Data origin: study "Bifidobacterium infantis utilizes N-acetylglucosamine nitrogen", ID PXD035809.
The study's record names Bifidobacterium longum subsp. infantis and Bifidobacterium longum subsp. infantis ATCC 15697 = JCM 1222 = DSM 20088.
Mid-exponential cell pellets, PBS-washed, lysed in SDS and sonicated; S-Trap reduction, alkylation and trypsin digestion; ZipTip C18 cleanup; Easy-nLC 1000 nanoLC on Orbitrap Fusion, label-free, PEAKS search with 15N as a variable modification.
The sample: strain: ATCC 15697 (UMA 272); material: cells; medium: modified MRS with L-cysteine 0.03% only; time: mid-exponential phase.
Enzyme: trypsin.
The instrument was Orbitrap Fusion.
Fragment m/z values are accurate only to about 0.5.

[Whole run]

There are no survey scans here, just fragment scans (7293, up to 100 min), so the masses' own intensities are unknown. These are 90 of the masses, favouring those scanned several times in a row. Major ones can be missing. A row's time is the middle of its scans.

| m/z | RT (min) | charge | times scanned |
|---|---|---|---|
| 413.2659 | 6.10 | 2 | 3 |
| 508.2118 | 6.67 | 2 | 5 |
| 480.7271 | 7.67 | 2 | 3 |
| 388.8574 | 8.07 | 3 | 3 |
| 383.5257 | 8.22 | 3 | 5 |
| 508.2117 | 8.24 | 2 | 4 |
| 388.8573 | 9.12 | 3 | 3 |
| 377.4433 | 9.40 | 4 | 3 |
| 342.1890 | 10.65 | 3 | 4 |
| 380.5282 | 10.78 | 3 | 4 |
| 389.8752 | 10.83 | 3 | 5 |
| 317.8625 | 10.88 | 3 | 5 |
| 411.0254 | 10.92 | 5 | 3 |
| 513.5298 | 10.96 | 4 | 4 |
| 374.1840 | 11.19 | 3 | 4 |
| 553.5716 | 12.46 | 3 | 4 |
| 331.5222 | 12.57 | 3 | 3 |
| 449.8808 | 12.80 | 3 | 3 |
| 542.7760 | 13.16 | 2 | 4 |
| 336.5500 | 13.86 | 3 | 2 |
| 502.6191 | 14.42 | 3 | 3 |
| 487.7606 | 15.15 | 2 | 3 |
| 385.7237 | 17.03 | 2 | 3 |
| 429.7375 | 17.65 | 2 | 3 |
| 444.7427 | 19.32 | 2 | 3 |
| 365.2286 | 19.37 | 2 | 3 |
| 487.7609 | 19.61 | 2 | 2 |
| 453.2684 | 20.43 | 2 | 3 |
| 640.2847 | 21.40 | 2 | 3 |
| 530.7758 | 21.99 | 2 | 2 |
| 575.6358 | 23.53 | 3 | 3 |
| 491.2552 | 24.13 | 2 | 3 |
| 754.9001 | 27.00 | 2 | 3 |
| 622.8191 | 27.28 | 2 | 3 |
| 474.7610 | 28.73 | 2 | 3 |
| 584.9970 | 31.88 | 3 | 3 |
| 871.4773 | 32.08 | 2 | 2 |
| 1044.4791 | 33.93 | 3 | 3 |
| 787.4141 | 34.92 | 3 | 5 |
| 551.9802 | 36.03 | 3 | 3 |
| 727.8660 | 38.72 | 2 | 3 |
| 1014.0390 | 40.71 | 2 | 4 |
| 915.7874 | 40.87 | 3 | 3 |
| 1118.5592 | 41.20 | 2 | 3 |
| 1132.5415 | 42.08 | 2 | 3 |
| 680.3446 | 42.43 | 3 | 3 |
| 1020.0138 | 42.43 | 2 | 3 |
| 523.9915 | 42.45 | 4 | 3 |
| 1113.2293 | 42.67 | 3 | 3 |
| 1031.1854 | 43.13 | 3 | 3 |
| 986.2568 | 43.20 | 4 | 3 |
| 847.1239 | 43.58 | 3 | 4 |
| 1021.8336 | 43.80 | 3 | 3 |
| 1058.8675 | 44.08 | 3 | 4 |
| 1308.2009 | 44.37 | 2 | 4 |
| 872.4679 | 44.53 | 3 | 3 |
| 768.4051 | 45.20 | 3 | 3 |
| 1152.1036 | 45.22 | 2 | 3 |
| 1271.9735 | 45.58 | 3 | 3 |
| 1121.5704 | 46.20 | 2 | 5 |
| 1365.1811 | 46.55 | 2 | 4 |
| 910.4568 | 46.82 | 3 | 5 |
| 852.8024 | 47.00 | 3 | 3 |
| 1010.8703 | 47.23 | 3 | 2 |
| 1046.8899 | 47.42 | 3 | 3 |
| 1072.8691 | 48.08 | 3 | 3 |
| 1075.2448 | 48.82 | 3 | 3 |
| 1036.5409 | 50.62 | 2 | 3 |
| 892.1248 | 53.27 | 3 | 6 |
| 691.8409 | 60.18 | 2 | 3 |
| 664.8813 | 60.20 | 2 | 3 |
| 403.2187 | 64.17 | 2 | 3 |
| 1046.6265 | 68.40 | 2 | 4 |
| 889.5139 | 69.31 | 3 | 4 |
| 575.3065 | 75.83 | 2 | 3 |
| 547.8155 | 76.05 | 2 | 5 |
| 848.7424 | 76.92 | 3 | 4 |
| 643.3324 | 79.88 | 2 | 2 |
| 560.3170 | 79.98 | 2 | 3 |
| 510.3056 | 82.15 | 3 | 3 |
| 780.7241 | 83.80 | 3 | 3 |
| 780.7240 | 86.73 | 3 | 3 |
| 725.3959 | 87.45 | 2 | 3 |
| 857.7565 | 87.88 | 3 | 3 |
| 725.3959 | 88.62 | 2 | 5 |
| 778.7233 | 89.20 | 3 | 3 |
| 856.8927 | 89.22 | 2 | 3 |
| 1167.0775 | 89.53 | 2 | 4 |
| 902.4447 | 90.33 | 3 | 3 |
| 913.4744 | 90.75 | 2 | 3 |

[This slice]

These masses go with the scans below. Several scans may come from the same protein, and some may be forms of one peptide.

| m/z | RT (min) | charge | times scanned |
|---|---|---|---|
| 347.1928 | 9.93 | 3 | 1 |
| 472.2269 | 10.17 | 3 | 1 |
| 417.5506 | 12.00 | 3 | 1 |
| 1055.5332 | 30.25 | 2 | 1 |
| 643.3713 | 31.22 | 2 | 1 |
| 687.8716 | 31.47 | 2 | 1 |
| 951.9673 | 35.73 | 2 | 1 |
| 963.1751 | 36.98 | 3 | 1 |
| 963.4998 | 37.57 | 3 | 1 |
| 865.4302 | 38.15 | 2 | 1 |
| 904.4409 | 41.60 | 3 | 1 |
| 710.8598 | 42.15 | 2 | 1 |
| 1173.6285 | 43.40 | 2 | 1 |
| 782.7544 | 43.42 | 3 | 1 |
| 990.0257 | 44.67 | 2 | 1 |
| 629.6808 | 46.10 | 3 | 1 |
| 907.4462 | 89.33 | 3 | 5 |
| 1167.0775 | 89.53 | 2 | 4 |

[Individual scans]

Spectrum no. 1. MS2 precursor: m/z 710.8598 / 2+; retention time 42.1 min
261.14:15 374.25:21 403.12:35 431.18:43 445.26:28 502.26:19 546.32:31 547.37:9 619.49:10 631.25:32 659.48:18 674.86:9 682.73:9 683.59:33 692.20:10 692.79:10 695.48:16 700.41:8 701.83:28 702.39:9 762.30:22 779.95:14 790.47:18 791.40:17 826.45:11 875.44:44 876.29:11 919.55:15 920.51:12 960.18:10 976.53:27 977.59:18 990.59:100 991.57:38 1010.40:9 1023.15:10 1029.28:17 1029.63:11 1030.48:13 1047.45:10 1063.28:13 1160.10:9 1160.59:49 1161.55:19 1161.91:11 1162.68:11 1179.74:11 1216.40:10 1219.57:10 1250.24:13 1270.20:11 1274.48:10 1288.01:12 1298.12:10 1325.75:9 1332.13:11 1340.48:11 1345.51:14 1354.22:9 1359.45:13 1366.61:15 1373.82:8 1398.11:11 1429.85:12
Putative peptide: (pyro)-QYGVAEMLTALNK
Conf.: 99%
Competing matches: none in contention
Source protein: Alpha-1,4-glucan:maltose-1-phosphate maltosyltransferase (glgE, Q8G784)
Explained peaks:
y_2	261.14
y_3	374.25
b_4	431.18
y_4	445.26
b_5	502.26
y_5	546.32
y_5 isotope	547.37
b_6	631.25
y_6	659.48
parent-H2O 2+	701.83
b_7	762.30
y_7	790.47
b_8	875.44
b_8 isotope	876.29
y_8	919.55
b_9	976.53
b_9 isotope	977.59
y_9	990.59
y_9 isotope	991.57
b_10	1047.45
b_11	1160.59
b_11 isotope	1161.55

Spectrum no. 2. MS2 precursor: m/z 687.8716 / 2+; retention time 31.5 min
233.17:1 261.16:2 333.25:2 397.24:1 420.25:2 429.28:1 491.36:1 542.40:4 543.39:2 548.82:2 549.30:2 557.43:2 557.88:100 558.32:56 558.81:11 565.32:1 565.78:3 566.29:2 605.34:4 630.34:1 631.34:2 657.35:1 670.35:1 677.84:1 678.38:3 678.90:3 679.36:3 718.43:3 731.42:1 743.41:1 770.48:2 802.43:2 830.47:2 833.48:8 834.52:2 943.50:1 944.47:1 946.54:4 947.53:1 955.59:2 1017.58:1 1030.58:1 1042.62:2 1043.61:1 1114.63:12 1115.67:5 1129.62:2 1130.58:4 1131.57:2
Putative peptide: LFPAIDINASGTR
Conf.: 99%
Competing matches: none in contention
Source protein: Transcription termination factor Rho (rho, B7GTV2)
Explained peaks:
y_3	333.25
y_4	420.25
b_5	542.40
b_5 isotope	543.39
y_11 2+	557.88
y_6	605.34
y_12 2+	631.34
parent-H2O 2+	678.90
y_7	718.43
y_8	833.48
y_8 isotope	834.52
y_9	946.54
y_9 isotope	947.53
b_9	955.59
b_10	1042.62
b_10 isotope	1043.61
y_11	1114.63
y_11 isotope	1115.67

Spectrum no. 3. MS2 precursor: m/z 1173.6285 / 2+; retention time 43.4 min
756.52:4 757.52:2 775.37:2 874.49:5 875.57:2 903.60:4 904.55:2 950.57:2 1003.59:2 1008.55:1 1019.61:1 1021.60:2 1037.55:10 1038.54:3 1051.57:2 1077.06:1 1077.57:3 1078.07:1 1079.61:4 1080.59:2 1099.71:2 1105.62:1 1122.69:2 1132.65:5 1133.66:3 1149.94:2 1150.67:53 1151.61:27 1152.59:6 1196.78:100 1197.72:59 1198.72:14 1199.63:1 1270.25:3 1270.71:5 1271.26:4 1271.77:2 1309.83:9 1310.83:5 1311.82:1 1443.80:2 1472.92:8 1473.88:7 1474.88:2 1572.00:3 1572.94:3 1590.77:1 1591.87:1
Putative peptide: AAAEGFDIVYLPPVFPIGVTNR
Conf.: 90%
Competing matches: none in contention
Source protein: Alpha-1,4-glucan:maltose-1-phosphate maltosyltransferase (glgE, Q8G784)
Explained peaks:
y_7	756.52
b_9	874.49
b_9 isotope	875.57
y_8	903.60
y_8 isotope	904.55
b_10	1037.55
b_10 isotope	1038.54
y_10	1099.71
a_11	1122.69
b_11-H2O	1132.65
b_11	1150.67
b_11 isotope	1151.61
y_11	1196.78
y_11 isotope	1197.72
y_12	1309.83
y_12 isotope	1310.83
b_14	1443.80
y_13	1472.92
y_13 isotope	1473.88
y_14	1572.00

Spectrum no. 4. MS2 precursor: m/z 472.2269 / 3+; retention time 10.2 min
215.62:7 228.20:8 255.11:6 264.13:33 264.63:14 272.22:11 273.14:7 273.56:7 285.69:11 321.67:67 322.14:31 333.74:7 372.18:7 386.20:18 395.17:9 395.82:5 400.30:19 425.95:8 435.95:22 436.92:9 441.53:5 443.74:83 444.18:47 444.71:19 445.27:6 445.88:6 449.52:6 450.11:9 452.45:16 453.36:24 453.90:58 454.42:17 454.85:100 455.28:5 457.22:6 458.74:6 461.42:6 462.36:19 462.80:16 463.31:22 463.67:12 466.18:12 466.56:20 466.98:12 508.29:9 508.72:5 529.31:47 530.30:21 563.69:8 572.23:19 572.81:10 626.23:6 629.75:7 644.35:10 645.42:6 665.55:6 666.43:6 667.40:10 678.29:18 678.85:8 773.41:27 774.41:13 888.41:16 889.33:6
Putative peptide: RVRDDEDEQPR
Conf.: 99%
Competing matches: none in contention
Source protein: Transcription termination factor Rho (rho, B7GTV2)
Explained peaks:
a_2	228.20
b_4 2+	264.13
y_2	272.22
b_5 2+	321.67
b_6 2+	386.20
y_3	400.30
b_7 2+	443.74
parent-H2O 3+	466.56
b_8 2+	508.29
y_4	529.31
y_4 isotope	530.30
b_9 2+	572.23
y_10 2+	629.75
y_5	644.35
y_6	773.41
y_6 isotope	774.41
y_7	888.41
y_7 isotope	889.33

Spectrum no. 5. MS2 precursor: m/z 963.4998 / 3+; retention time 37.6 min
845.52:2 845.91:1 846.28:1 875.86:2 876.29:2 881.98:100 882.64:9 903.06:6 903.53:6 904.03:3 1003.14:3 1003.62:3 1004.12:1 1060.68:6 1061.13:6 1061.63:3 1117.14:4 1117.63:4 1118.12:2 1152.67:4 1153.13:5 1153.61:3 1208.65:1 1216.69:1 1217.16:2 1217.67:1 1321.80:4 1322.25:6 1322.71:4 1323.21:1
Putative peptide: FVPLQAIDSIN(deam)GQSVEEALNRPQFSK
Conf.: 40%
Competing matches: FVPLQAIDSINGQSVEEALN(deam)RPQFSK (confidence 20%); FVPLQAIDSINGQSVEEALNRPQ(deam)FSK (confidence 5%)
Source protein: Transcription termination factor Rho (rho, B7GTV2), if the peptide is right
Explained peaks, taking the likeliest candidate:
y_16 2+	903.06
y_18 2+	1003.14
y_20 2+	1117.14
y_21 2+	1152.67
y_24 2+	1321.80

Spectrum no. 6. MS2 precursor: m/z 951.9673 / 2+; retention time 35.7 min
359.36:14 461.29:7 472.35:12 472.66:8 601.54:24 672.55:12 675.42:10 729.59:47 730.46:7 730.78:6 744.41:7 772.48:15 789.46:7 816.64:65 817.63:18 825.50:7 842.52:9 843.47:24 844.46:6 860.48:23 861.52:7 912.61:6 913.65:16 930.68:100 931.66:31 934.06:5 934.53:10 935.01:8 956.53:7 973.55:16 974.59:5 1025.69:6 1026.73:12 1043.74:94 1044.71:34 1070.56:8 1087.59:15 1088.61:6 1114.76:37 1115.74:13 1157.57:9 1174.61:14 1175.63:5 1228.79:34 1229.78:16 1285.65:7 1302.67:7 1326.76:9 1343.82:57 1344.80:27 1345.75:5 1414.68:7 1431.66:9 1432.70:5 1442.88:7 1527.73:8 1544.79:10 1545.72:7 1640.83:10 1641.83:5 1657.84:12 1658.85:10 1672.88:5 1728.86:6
Putative peptide: VMDDVDNALNSGAELLAR
Conf.: 99%
Competing matches: none in contention
Source protein: Alpha-1,4-glucan:maltose-1-phosphate maltosyltransferase (glgE, Q8G784)
Explained peaks:
y_3	359.36
b_4	461.29
y_4	472.35
y_5	601.54
y_6	672.55
b_6	675.42
y_7	729.59
y_7 isotope	730.46
b_7-NH3	772.48
b_7	789.46
y_8	816.64
y_8 isotope	817.63
b_8-H2O	842.52
b_8-NH3	843.47
b_8-NH3 isotope	844.46
b_8	860.48
b_8 isotope	861.52
y_9-H2O	912.61
y_9-NH3	913.65
y_9	930.68
y_9 isotope	931.66
b_9-NH3	956.53
b_9	973.55
b_9 isotope	974.59
y_10-H2O	1025.69
y_10-NH3	1026.73
y_10	1043.74
y_10 isotope	1044.71
b_10-NH3	1070.56
b_10	1087.59
b_10 isotope	1088.61
y_11	1114.76
y_11 isotope	1115.74
b_11-NH3	1157.57
b_11	1174.61
b_11 isotope	1175.63
y_12	1228.79
y_12 isotope	1229.78
b_13-NH3	1285.65
b_13	1302.67
y_13-NH3	1326.76
y_13	1343.82
y_13 isotope	1344.80
b_14-NH3	1414.68
b_14	1431.66
b_14 isotope	1432.70
y_14	1442.88
b_15-NH3	1527.73
b_15	1544.79
b_15 isotope	1545.72
b_16-NH3	1640.83
b_16-NH3 isotope	1641.83
b_16	1657.84
b_16 isotope	1658.85
y_16	1672.88
b_17	1728.86

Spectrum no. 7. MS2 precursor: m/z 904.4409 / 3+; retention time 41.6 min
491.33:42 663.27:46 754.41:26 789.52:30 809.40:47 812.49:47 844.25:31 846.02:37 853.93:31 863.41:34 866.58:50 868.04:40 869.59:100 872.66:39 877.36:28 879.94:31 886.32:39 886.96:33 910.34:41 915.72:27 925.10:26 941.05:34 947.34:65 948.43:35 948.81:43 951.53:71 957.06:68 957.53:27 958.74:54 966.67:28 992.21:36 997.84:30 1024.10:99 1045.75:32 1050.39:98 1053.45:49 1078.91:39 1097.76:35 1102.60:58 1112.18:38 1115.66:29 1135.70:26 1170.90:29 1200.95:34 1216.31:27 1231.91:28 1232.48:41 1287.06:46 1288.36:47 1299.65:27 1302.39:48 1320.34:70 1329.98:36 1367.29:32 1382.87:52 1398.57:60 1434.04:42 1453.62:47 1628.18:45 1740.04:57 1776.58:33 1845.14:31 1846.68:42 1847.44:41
Putative peptide: no peptide assigned

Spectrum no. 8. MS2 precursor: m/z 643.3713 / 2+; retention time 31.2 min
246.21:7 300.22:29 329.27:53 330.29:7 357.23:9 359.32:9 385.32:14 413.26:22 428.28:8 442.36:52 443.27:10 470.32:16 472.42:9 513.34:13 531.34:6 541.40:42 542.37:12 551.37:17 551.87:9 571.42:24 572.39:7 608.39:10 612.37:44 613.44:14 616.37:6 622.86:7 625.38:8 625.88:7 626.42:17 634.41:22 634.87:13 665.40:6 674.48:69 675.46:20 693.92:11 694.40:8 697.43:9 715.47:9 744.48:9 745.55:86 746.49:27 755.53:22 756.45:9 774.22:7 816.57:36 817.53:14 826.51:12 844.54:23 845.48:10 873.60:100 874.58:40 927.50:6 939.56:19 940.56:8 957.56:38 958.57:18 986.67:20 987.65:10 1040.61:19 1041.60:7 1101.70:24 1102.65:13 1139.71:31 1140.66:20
Putative peptide: LTVVVENVDAVK
Conf.: 30%
Competing matches: none in contention
Source protein: Isoleucine--tRNA ligase (ileS, A0A2I1IYR8), if the peptide is right
Explained peaks:
y_2	246.21
y_3-NH3	300.22
a_4	385.32
b_4	413.26
y_5-H2O	513.34
y_5	531.34
parent-H2O 2+	634.41
b_7	755.53
y_8	873.60
y_8 isotope	874.58
b_10	1040.61
b_10 isotope	1041.60
b_11	1139.71
b_11 isotope	1140.66

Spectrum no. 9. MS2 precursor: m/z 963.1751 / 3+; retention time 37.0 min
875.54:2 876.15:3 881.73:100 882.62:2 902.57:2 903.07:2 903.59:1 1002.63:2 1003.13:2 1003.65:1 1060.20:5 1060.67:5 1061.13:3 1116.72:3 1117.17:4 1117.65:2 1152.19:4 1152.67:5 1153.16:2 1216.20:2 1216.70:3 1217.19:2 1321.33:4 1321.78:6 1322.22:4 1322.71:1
Putative peptide: FVPLQAIDSINGQSVEEALNRPQFSK
Conf.: 90%
Competing matches: none in contention
Source protein: Transcription termination factor Rho (rho, B7GTV2)
Explained peaks:
y_7	876.15

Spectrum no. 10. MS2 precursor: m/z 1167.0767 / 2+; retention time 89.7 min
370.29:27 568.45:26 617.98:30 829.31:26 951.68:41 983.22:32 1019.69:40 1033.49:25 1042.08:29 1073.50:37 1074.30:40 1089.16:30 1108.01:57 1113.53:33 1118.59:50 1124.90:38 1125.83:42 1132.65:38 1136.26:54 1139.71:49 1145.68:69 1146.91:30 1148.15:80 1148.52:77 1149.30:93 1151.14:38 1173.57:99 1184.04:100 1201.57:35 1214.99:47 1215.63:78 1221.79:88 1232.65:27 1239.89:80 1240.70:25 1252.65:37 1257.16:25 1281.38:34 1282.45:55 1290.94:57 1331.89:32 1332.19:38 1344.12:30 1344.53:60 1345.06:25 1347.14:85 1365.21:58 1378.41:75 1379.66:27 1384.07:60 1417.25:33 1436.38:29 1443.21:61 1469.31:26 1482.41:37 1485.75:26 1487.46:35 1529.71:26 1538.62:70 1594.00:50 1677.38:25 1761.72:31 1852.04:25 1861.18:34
Putative peptide: unknown

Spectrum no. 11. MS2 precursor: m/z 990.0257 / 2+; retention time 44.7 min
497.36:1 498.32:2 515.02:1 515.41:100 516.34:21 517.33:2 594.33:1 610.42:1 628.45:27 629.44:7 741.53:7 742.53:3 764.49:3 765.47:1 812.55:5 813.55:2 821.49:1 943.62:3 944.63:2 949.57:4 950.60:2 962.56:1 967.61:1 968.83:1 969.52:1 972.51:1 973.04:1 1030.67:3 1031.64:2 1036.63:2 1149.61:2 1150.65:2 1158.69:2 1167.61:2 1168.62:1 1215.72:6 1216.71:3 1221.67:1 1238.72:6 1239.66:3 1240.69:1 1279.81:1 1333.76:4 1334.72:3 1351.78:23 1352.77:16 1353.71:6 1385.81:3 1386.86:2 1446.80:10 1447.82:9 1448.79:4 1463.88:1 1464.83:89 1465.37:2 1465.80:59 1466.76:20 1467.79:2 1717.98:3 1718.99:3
Putative peptide: DAFLFGLGQSMALIPGVSR
Conf.: 99%
Competing matches: none in contention
Source protein: Undecaprenyl-diphosphatase (uppP, B7GR11)
Explained peaks:
y_5	515.41
y_5 isotope	516.34
b_5	594.33
y_6	628.45
y_6 isotope	629.44
y_7	741.53
y_7 isotope	742.53
b_7	764.49
b_7 isotope	765.47
y_8	812.55
y_8 isotope	813.55
b_8	821.49
y_9	943.62
y_9 isotope	944.63
b_9	949.57
b_9 isotope	950.60
y_10	1030.67
y_10 isotope	1031.64
b_10	1036.63
b_11-H2O	1149.61
y_11	1158.69
b_11	1167.61
b_11 isotope	1168.62
y_12	1215.72
y_12 isotope	1216.71
b_12-NH3	1221.67
b_12	1238.72
b_12 isotope	1239.66
b_13-H2O	1333.76
b_13	1351.78
b_13 isotope	1352.77
y_14	1385.81
y_14 isotope	1386.86
b_14-H2O	1446.80
b_14	1464.83
b_17	1717.98
b_17 isotope	1718.99

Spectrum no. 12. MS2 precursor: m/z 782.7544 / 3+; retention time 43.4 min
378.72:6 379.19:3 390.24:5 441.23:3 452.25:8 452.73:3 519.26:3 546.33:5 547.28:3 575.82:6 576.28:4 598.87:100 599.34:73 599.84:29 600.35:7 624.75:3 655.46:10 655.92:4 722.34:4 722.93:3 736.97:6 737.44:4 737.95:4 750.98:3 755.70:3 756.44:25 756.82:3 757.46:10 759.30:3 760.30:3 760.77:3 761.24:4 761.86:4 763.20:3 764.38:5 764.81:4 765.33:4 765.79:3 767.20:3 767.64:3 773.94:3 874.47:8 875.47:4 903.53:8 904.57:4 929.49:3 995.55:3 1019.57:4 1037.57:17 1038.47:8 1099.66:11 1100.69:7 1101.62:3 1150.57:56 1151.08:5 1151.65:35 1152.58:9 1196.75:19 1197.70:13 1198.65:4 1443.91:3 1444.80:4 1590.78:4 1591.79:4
The same neutral mass as scan 3, in a different charge state and at about the same time. Shared peaks include that scan's b_9, b_10, b_11, b_14, y_7, y_8, y_10 and y_11.
Putative peptide: AAAEGFDIVYLPPVFPIGVTNR
Conf.: 90%
Competing matches: none in contention
Source protein: Alpha-1,4-glucan:maltose-1-phosphate maltosyltransferase (glgE, Q8G784)
Explained peaks:
y_7 2+	378.72
y_3	390.24
y_8 2+	452.25
y_5	546.33
b_11 2+	575.82
y_11 2+	598.87
y_12 2+	655.46
y_13 2+	736.97
y_7	756.44
b_9	874.47
b_9 isotope	875.47
y_8	903.53
y_8 isotope	904.57
b_18 2+	929.49
b_10-H2O	1019.57
b_10	1037.57
b_10 isotope	1038.47
y_10	1099.66
y_10 isotope	1100.69
b_11	1150.57
y_11	1196.75
y_11 isotope	1197.70
b_14	1443.91
b_15	1590.78
b_15 isotope	1591.79

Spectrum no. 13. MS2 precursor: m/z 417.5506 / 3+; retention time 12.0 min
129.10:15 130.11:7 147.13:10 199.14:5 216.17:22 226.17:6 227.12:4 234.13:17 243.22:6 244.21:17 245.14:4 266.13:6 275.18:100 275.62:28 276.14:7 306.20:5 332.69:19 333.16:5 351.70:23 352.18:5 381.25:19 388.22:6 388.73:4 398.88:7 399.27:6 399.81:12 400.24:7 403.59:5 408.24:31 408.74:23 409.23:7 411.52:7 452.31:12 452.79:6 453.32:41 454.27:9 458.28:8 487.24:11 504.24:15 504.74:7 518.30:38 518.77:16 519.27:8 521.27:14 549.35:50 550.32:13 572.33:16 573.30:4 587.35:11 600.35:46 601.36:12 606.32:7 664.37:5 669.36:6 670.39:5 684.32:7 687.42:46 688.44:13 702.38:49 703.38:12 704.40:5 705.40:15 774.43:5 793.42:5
Putative peptide: SKIEEDPAHPK
Conf.: 99%
Competing matches: none in contention
Source protein: Sensory transduction protein RegX3 (Blon_0362, B7GMY0)
Explained peaks:
y_1-H2O	129.10
y_1	147.13
b_2-NH3	199.14
b_2	216.17
y_2-H2O	226.17
y_2	244.21
y_5 2+	275.18
y_6 2+	332.69
b_6 2+	351.70
y_3	381.25
b_7 2+	400.24
y_4	452.31
b_4	458.28
b_9 2+	504.24
y_9 2+	518.30
y_5	549.35
y_5 isotope	550.32
b_5	587.35
y_6	664.37
b_6-H2O	684.32
b_6	702.38
b_6 isotope	703.38
y_7	793.42

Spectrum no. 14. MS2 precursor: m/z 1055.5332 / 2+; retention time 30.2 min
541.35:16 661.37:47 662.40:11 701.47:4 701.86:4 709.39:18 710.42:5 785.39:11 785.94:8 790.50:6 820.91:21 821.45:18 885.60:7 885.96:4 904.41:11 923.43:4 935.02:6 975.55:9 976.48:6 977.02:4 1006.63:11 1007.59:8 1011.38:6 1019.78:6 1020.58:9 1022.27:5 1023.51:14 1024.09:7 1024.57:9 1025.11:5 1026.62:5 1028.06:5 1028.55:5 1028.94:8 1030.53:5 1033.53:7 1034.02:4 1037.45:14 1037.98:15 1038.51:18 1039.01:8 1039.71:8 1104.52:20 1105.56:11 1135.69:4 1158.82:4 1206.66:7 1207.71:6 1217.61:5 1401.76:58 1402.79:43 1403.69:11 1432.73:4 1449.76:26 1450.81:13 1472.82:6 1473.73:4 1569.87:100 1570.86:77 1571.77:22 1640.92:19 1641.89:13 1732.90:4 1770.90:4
Putative peptide: GLAVEAPAPSIEANEPGQFGR
Conf.: 99%
Competing matches: none in contention
Source protein: Alpha-1,4-glucan:maltose-1-phosphate maltosyltransferase (glgE, Q8G784)
Explained peaks:
b_6	541.35
y_6	661.37
y_6 isotope	662.40
y_13 2+	701.47
b_8	709.39
b_8 isotope	710.42
y_15 2+	785.39
y_7	790.50
y_16 2+	820.91
y_17 2+	885.60
y_8	904.41
y_18 2+	935.02
y_9	975.55
y_9 isotope	976.48
b_11	1006.63
b_11 isotope	1007.59
y_10	1104.52
y_10 isotope	1105.56
b_12	1135.69
b_13	1206.66
b_13 isotope	1207.71
y_11	1217.61
y_13	1401.76
y_13 isotope	1402.79
b_15-NH3	1432.73
b_15	1449.76
b_15 isotope	1450.81
y_14	1472.82
y_14 isotope	1473.73
y_15	1569.87
y_15 isotope	1570.86
y_16	1640.92
y_16 isotope	1641.89

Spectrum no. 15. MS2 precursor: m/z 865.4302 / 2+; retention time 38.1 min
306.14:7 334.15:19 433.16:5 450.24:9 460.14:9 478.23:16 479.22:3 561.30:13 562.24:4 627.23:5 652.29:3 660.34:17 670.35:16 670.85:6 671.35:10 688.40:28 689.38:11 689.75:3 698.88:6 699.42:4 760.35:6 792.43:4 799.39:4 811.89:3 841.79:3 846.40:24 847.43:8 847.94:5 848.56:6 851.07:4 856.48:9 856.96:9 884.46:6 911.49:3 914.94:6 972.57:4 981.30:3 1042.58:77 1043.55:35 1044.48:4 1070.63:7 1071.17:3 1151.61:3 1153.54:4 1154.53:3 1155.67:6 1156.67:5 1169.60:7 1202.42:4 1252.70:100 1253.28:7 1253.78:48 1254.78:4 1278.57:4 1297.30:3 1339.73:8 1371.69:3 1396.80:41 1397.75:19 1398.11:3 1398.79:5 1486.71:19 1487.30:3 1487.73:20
Putative peptide: FWGSPIPVWVSDDPK
Conf.: 99%
Competing matches: none in contention
Source protein: Isoleucine--tRNA ligase (ileS, A0A2I1IYR8)
Explained peaks:
a_2	306.14
b_2	334.15
a_4	450.24
b_4-H2O	460.14
b_4	478.23
b_4 isotope	479.22
y_5	561.30
y_5 isotope	562.24
y_6	660.34
b_6-H2O	670.35
b_6	688.40
b_6 isotope	689.38
y_13 2+	698.88
y_7	846.40
y_7 isotope	847.43
parent-H2O 2+	856.48
b_8	884.46
y_9	1042.58
y_9 isotope	1043.55
b_9	1070.63
b_10-H2O	1151.61
y_10	1155.67
y_10 isotope	1156.67
b_10	1169.60
y_11	1252.70
y_12	1339.73
b_12	1371.69
y_13	1396.80
y_13 isotope	1397.75
b_13	1486.71

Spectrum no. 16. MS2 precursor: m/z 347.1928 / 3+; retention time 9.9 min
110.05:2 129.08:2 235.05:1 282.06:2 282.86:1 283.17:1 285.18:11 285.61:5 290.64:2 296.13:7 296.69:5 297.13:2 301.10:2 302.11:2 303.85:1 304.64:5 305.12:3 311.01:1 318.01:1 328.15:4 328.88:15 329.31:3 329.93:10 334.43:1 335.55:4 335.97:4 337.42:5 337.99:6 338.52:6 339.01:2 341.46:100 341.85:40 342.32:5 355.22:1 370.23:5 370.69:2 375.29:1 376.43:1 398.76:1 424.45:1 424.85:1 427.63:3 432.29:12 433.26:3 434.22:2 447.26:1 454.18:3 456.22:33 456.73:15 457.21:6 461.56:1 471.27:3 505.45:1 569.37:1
Putative peptide: KGDAVHGSIR
Conf.: 99%
Competing matches: none in contention
Source protein: Transcription termination factor Rho (rho, B7GTV2)
Explained peaks:
y_5 2+	285.18
parent-H2O 3+	341.46
y_7 2+	370.23
y_4	432.29
y_9 2+	456.22
b_5	471.27

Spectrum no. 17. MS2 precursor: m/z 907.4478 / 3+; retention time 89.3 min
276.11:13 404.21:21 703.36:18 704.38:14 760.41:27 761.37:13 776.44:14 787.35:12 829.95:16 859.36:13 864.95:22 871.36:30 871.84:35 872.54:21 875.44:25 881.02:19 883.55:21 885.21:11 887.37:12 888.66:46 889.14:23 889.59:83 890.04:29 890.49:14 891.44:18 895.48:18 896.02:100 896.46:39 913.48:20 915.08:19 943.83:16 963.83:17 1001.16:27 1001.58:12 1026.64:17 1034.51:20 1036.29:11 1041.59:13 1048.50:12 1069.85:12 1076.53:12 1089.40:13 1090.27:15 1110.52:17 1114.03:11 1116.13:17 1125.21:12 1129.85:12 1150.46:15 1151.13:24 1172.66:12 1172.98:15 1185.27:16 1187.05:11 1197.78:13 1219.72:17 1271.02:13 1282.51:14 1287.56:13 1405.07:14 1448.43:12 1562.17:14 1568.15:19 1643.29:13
Putative peptide: none found

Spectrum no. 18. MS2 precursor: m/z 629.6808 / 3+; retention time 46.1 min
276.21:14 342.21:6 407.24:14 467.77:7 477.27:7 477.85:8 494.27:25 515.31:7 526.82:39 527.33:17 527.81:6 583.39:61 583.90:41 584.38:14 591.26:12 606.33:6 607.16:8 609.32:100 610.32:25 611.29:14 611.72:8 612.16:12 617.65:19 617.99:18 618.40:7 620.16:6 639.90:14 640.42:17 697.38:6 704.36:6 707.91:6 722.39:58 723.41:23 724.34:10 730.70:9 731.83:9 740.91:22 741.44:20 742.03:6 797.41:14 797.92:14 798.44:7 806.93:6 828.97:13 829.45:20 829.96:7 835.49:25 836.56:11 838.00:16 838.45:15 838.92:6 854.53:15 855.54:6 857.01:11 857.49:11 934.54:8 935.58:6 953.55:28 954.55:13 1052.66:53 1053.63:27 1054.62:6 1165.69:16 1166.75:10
Putative peptide: LVELGQDVVVLLDSMTR
Conf.: 99%
Competing matches: none in contention
Source protein: Transcription termination factor Rho (rho, B7GTV2)
Explained peaks:
y_2	276.21
b_3	342.21
y_3	407.24
y_8 2+	467.77
y_4	494.27
b_10 2+	526.82
b_11 2+	583.39
y_5-H2O	591.26
y_5	609.32
y_5 isotope	610.32
b_12 2+	639.90
b_6	640.42
b_13 2+	697.38
y_6-H2O	704.36
y_13-H2O 2+	707.91
y_6	722.39
y_6 isotope	723.41
b_14 2+	740.91
y_15-H2O 2+	828.97
y_7	835.49
y_7 isotope	836.56
y_15 2+	838.00
b_8	854.53
b_8 isotope	855.54
b_16 2+	857.01
y_8	934.54
b_9	953.55
b_9 isotope	954.55
b_10	1052.66
b_10 isotope	1053.63
b_11	1165.69
b_11 isotope	1166.75

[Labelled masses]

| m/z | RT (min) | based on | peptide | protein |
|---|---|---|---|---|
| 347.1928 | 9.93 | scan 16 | KGDAVHGSIR | rho |
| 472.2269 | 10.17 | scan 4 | RVRDDEDEQPR | rho |
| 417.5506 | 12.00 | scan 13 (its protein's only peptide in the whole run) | SKIEEDPAHPK | Sensory transduction protein RegX3 (B7GMY0) (rests on one peptide) |
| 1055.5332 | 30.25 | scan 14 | GLAVEAPAPSIEANEPGQFGR | glgE |
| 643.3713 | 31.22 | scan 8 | LTVVVENVDAVK (only a guess) | ileS, if the peptide is right |
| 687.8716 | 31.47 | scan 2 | LFPAIDINASGTR | rho |
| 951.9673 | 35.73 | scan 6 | VMDDVDNALNSGAELLAR | glgE |
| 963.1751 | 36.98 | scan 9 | FVPLQAIDSINGQSVEEALNRPQFSK | rho |
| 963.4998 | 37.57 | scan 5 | FVPLQAIDSIN(deam)GQSVEEALNRPQFSK (only a guess) | rho, if the peptide is right |
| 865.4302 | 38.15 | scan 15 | FWGSPIPVWVSDDPK | ileS |
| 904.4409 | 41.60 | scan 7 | unknown | - |
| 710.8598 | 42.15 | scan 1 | (pyro)-QYGVAEMLTALNK | glgE |
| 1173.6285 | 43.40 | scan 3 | AAAEGFDIVYLPPVFPIGVTNR | glgE |
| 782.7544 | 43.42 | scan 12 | AAAEGFDIVYLPPVFPIGVTNR | glgE |
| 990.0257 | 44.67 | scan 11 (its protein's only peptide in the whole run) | DAFLFGLGQSMALIPGVSR | uppP (rests on one peptide) |
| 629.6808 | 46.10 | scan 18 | LVELGQDVVVLLDSMTR | rho |
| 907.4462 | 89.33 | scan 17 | unknown | - |
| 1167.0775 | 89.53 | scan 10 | unknown | - |

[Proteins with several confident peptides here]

- Scans 1, 3, 6, 12 and 14: 4 peptides of Alpha-1,4-glucan:maltose-1-phosphate maltosyltransferase (glgE, Q8G784). These scans cover residues 53-73, 194-211, 321-342 and 625-637 of its 746 residues.
- Scans 2, 4, 9, 16 and 18: 5 peptides of Transcription termination factor Rho (rho, B7GTV2). These scans cover residues 190-200, 350-359, 373-398, 513-529 and 614-626 of its 687 residues. Scan 5 may belong here too.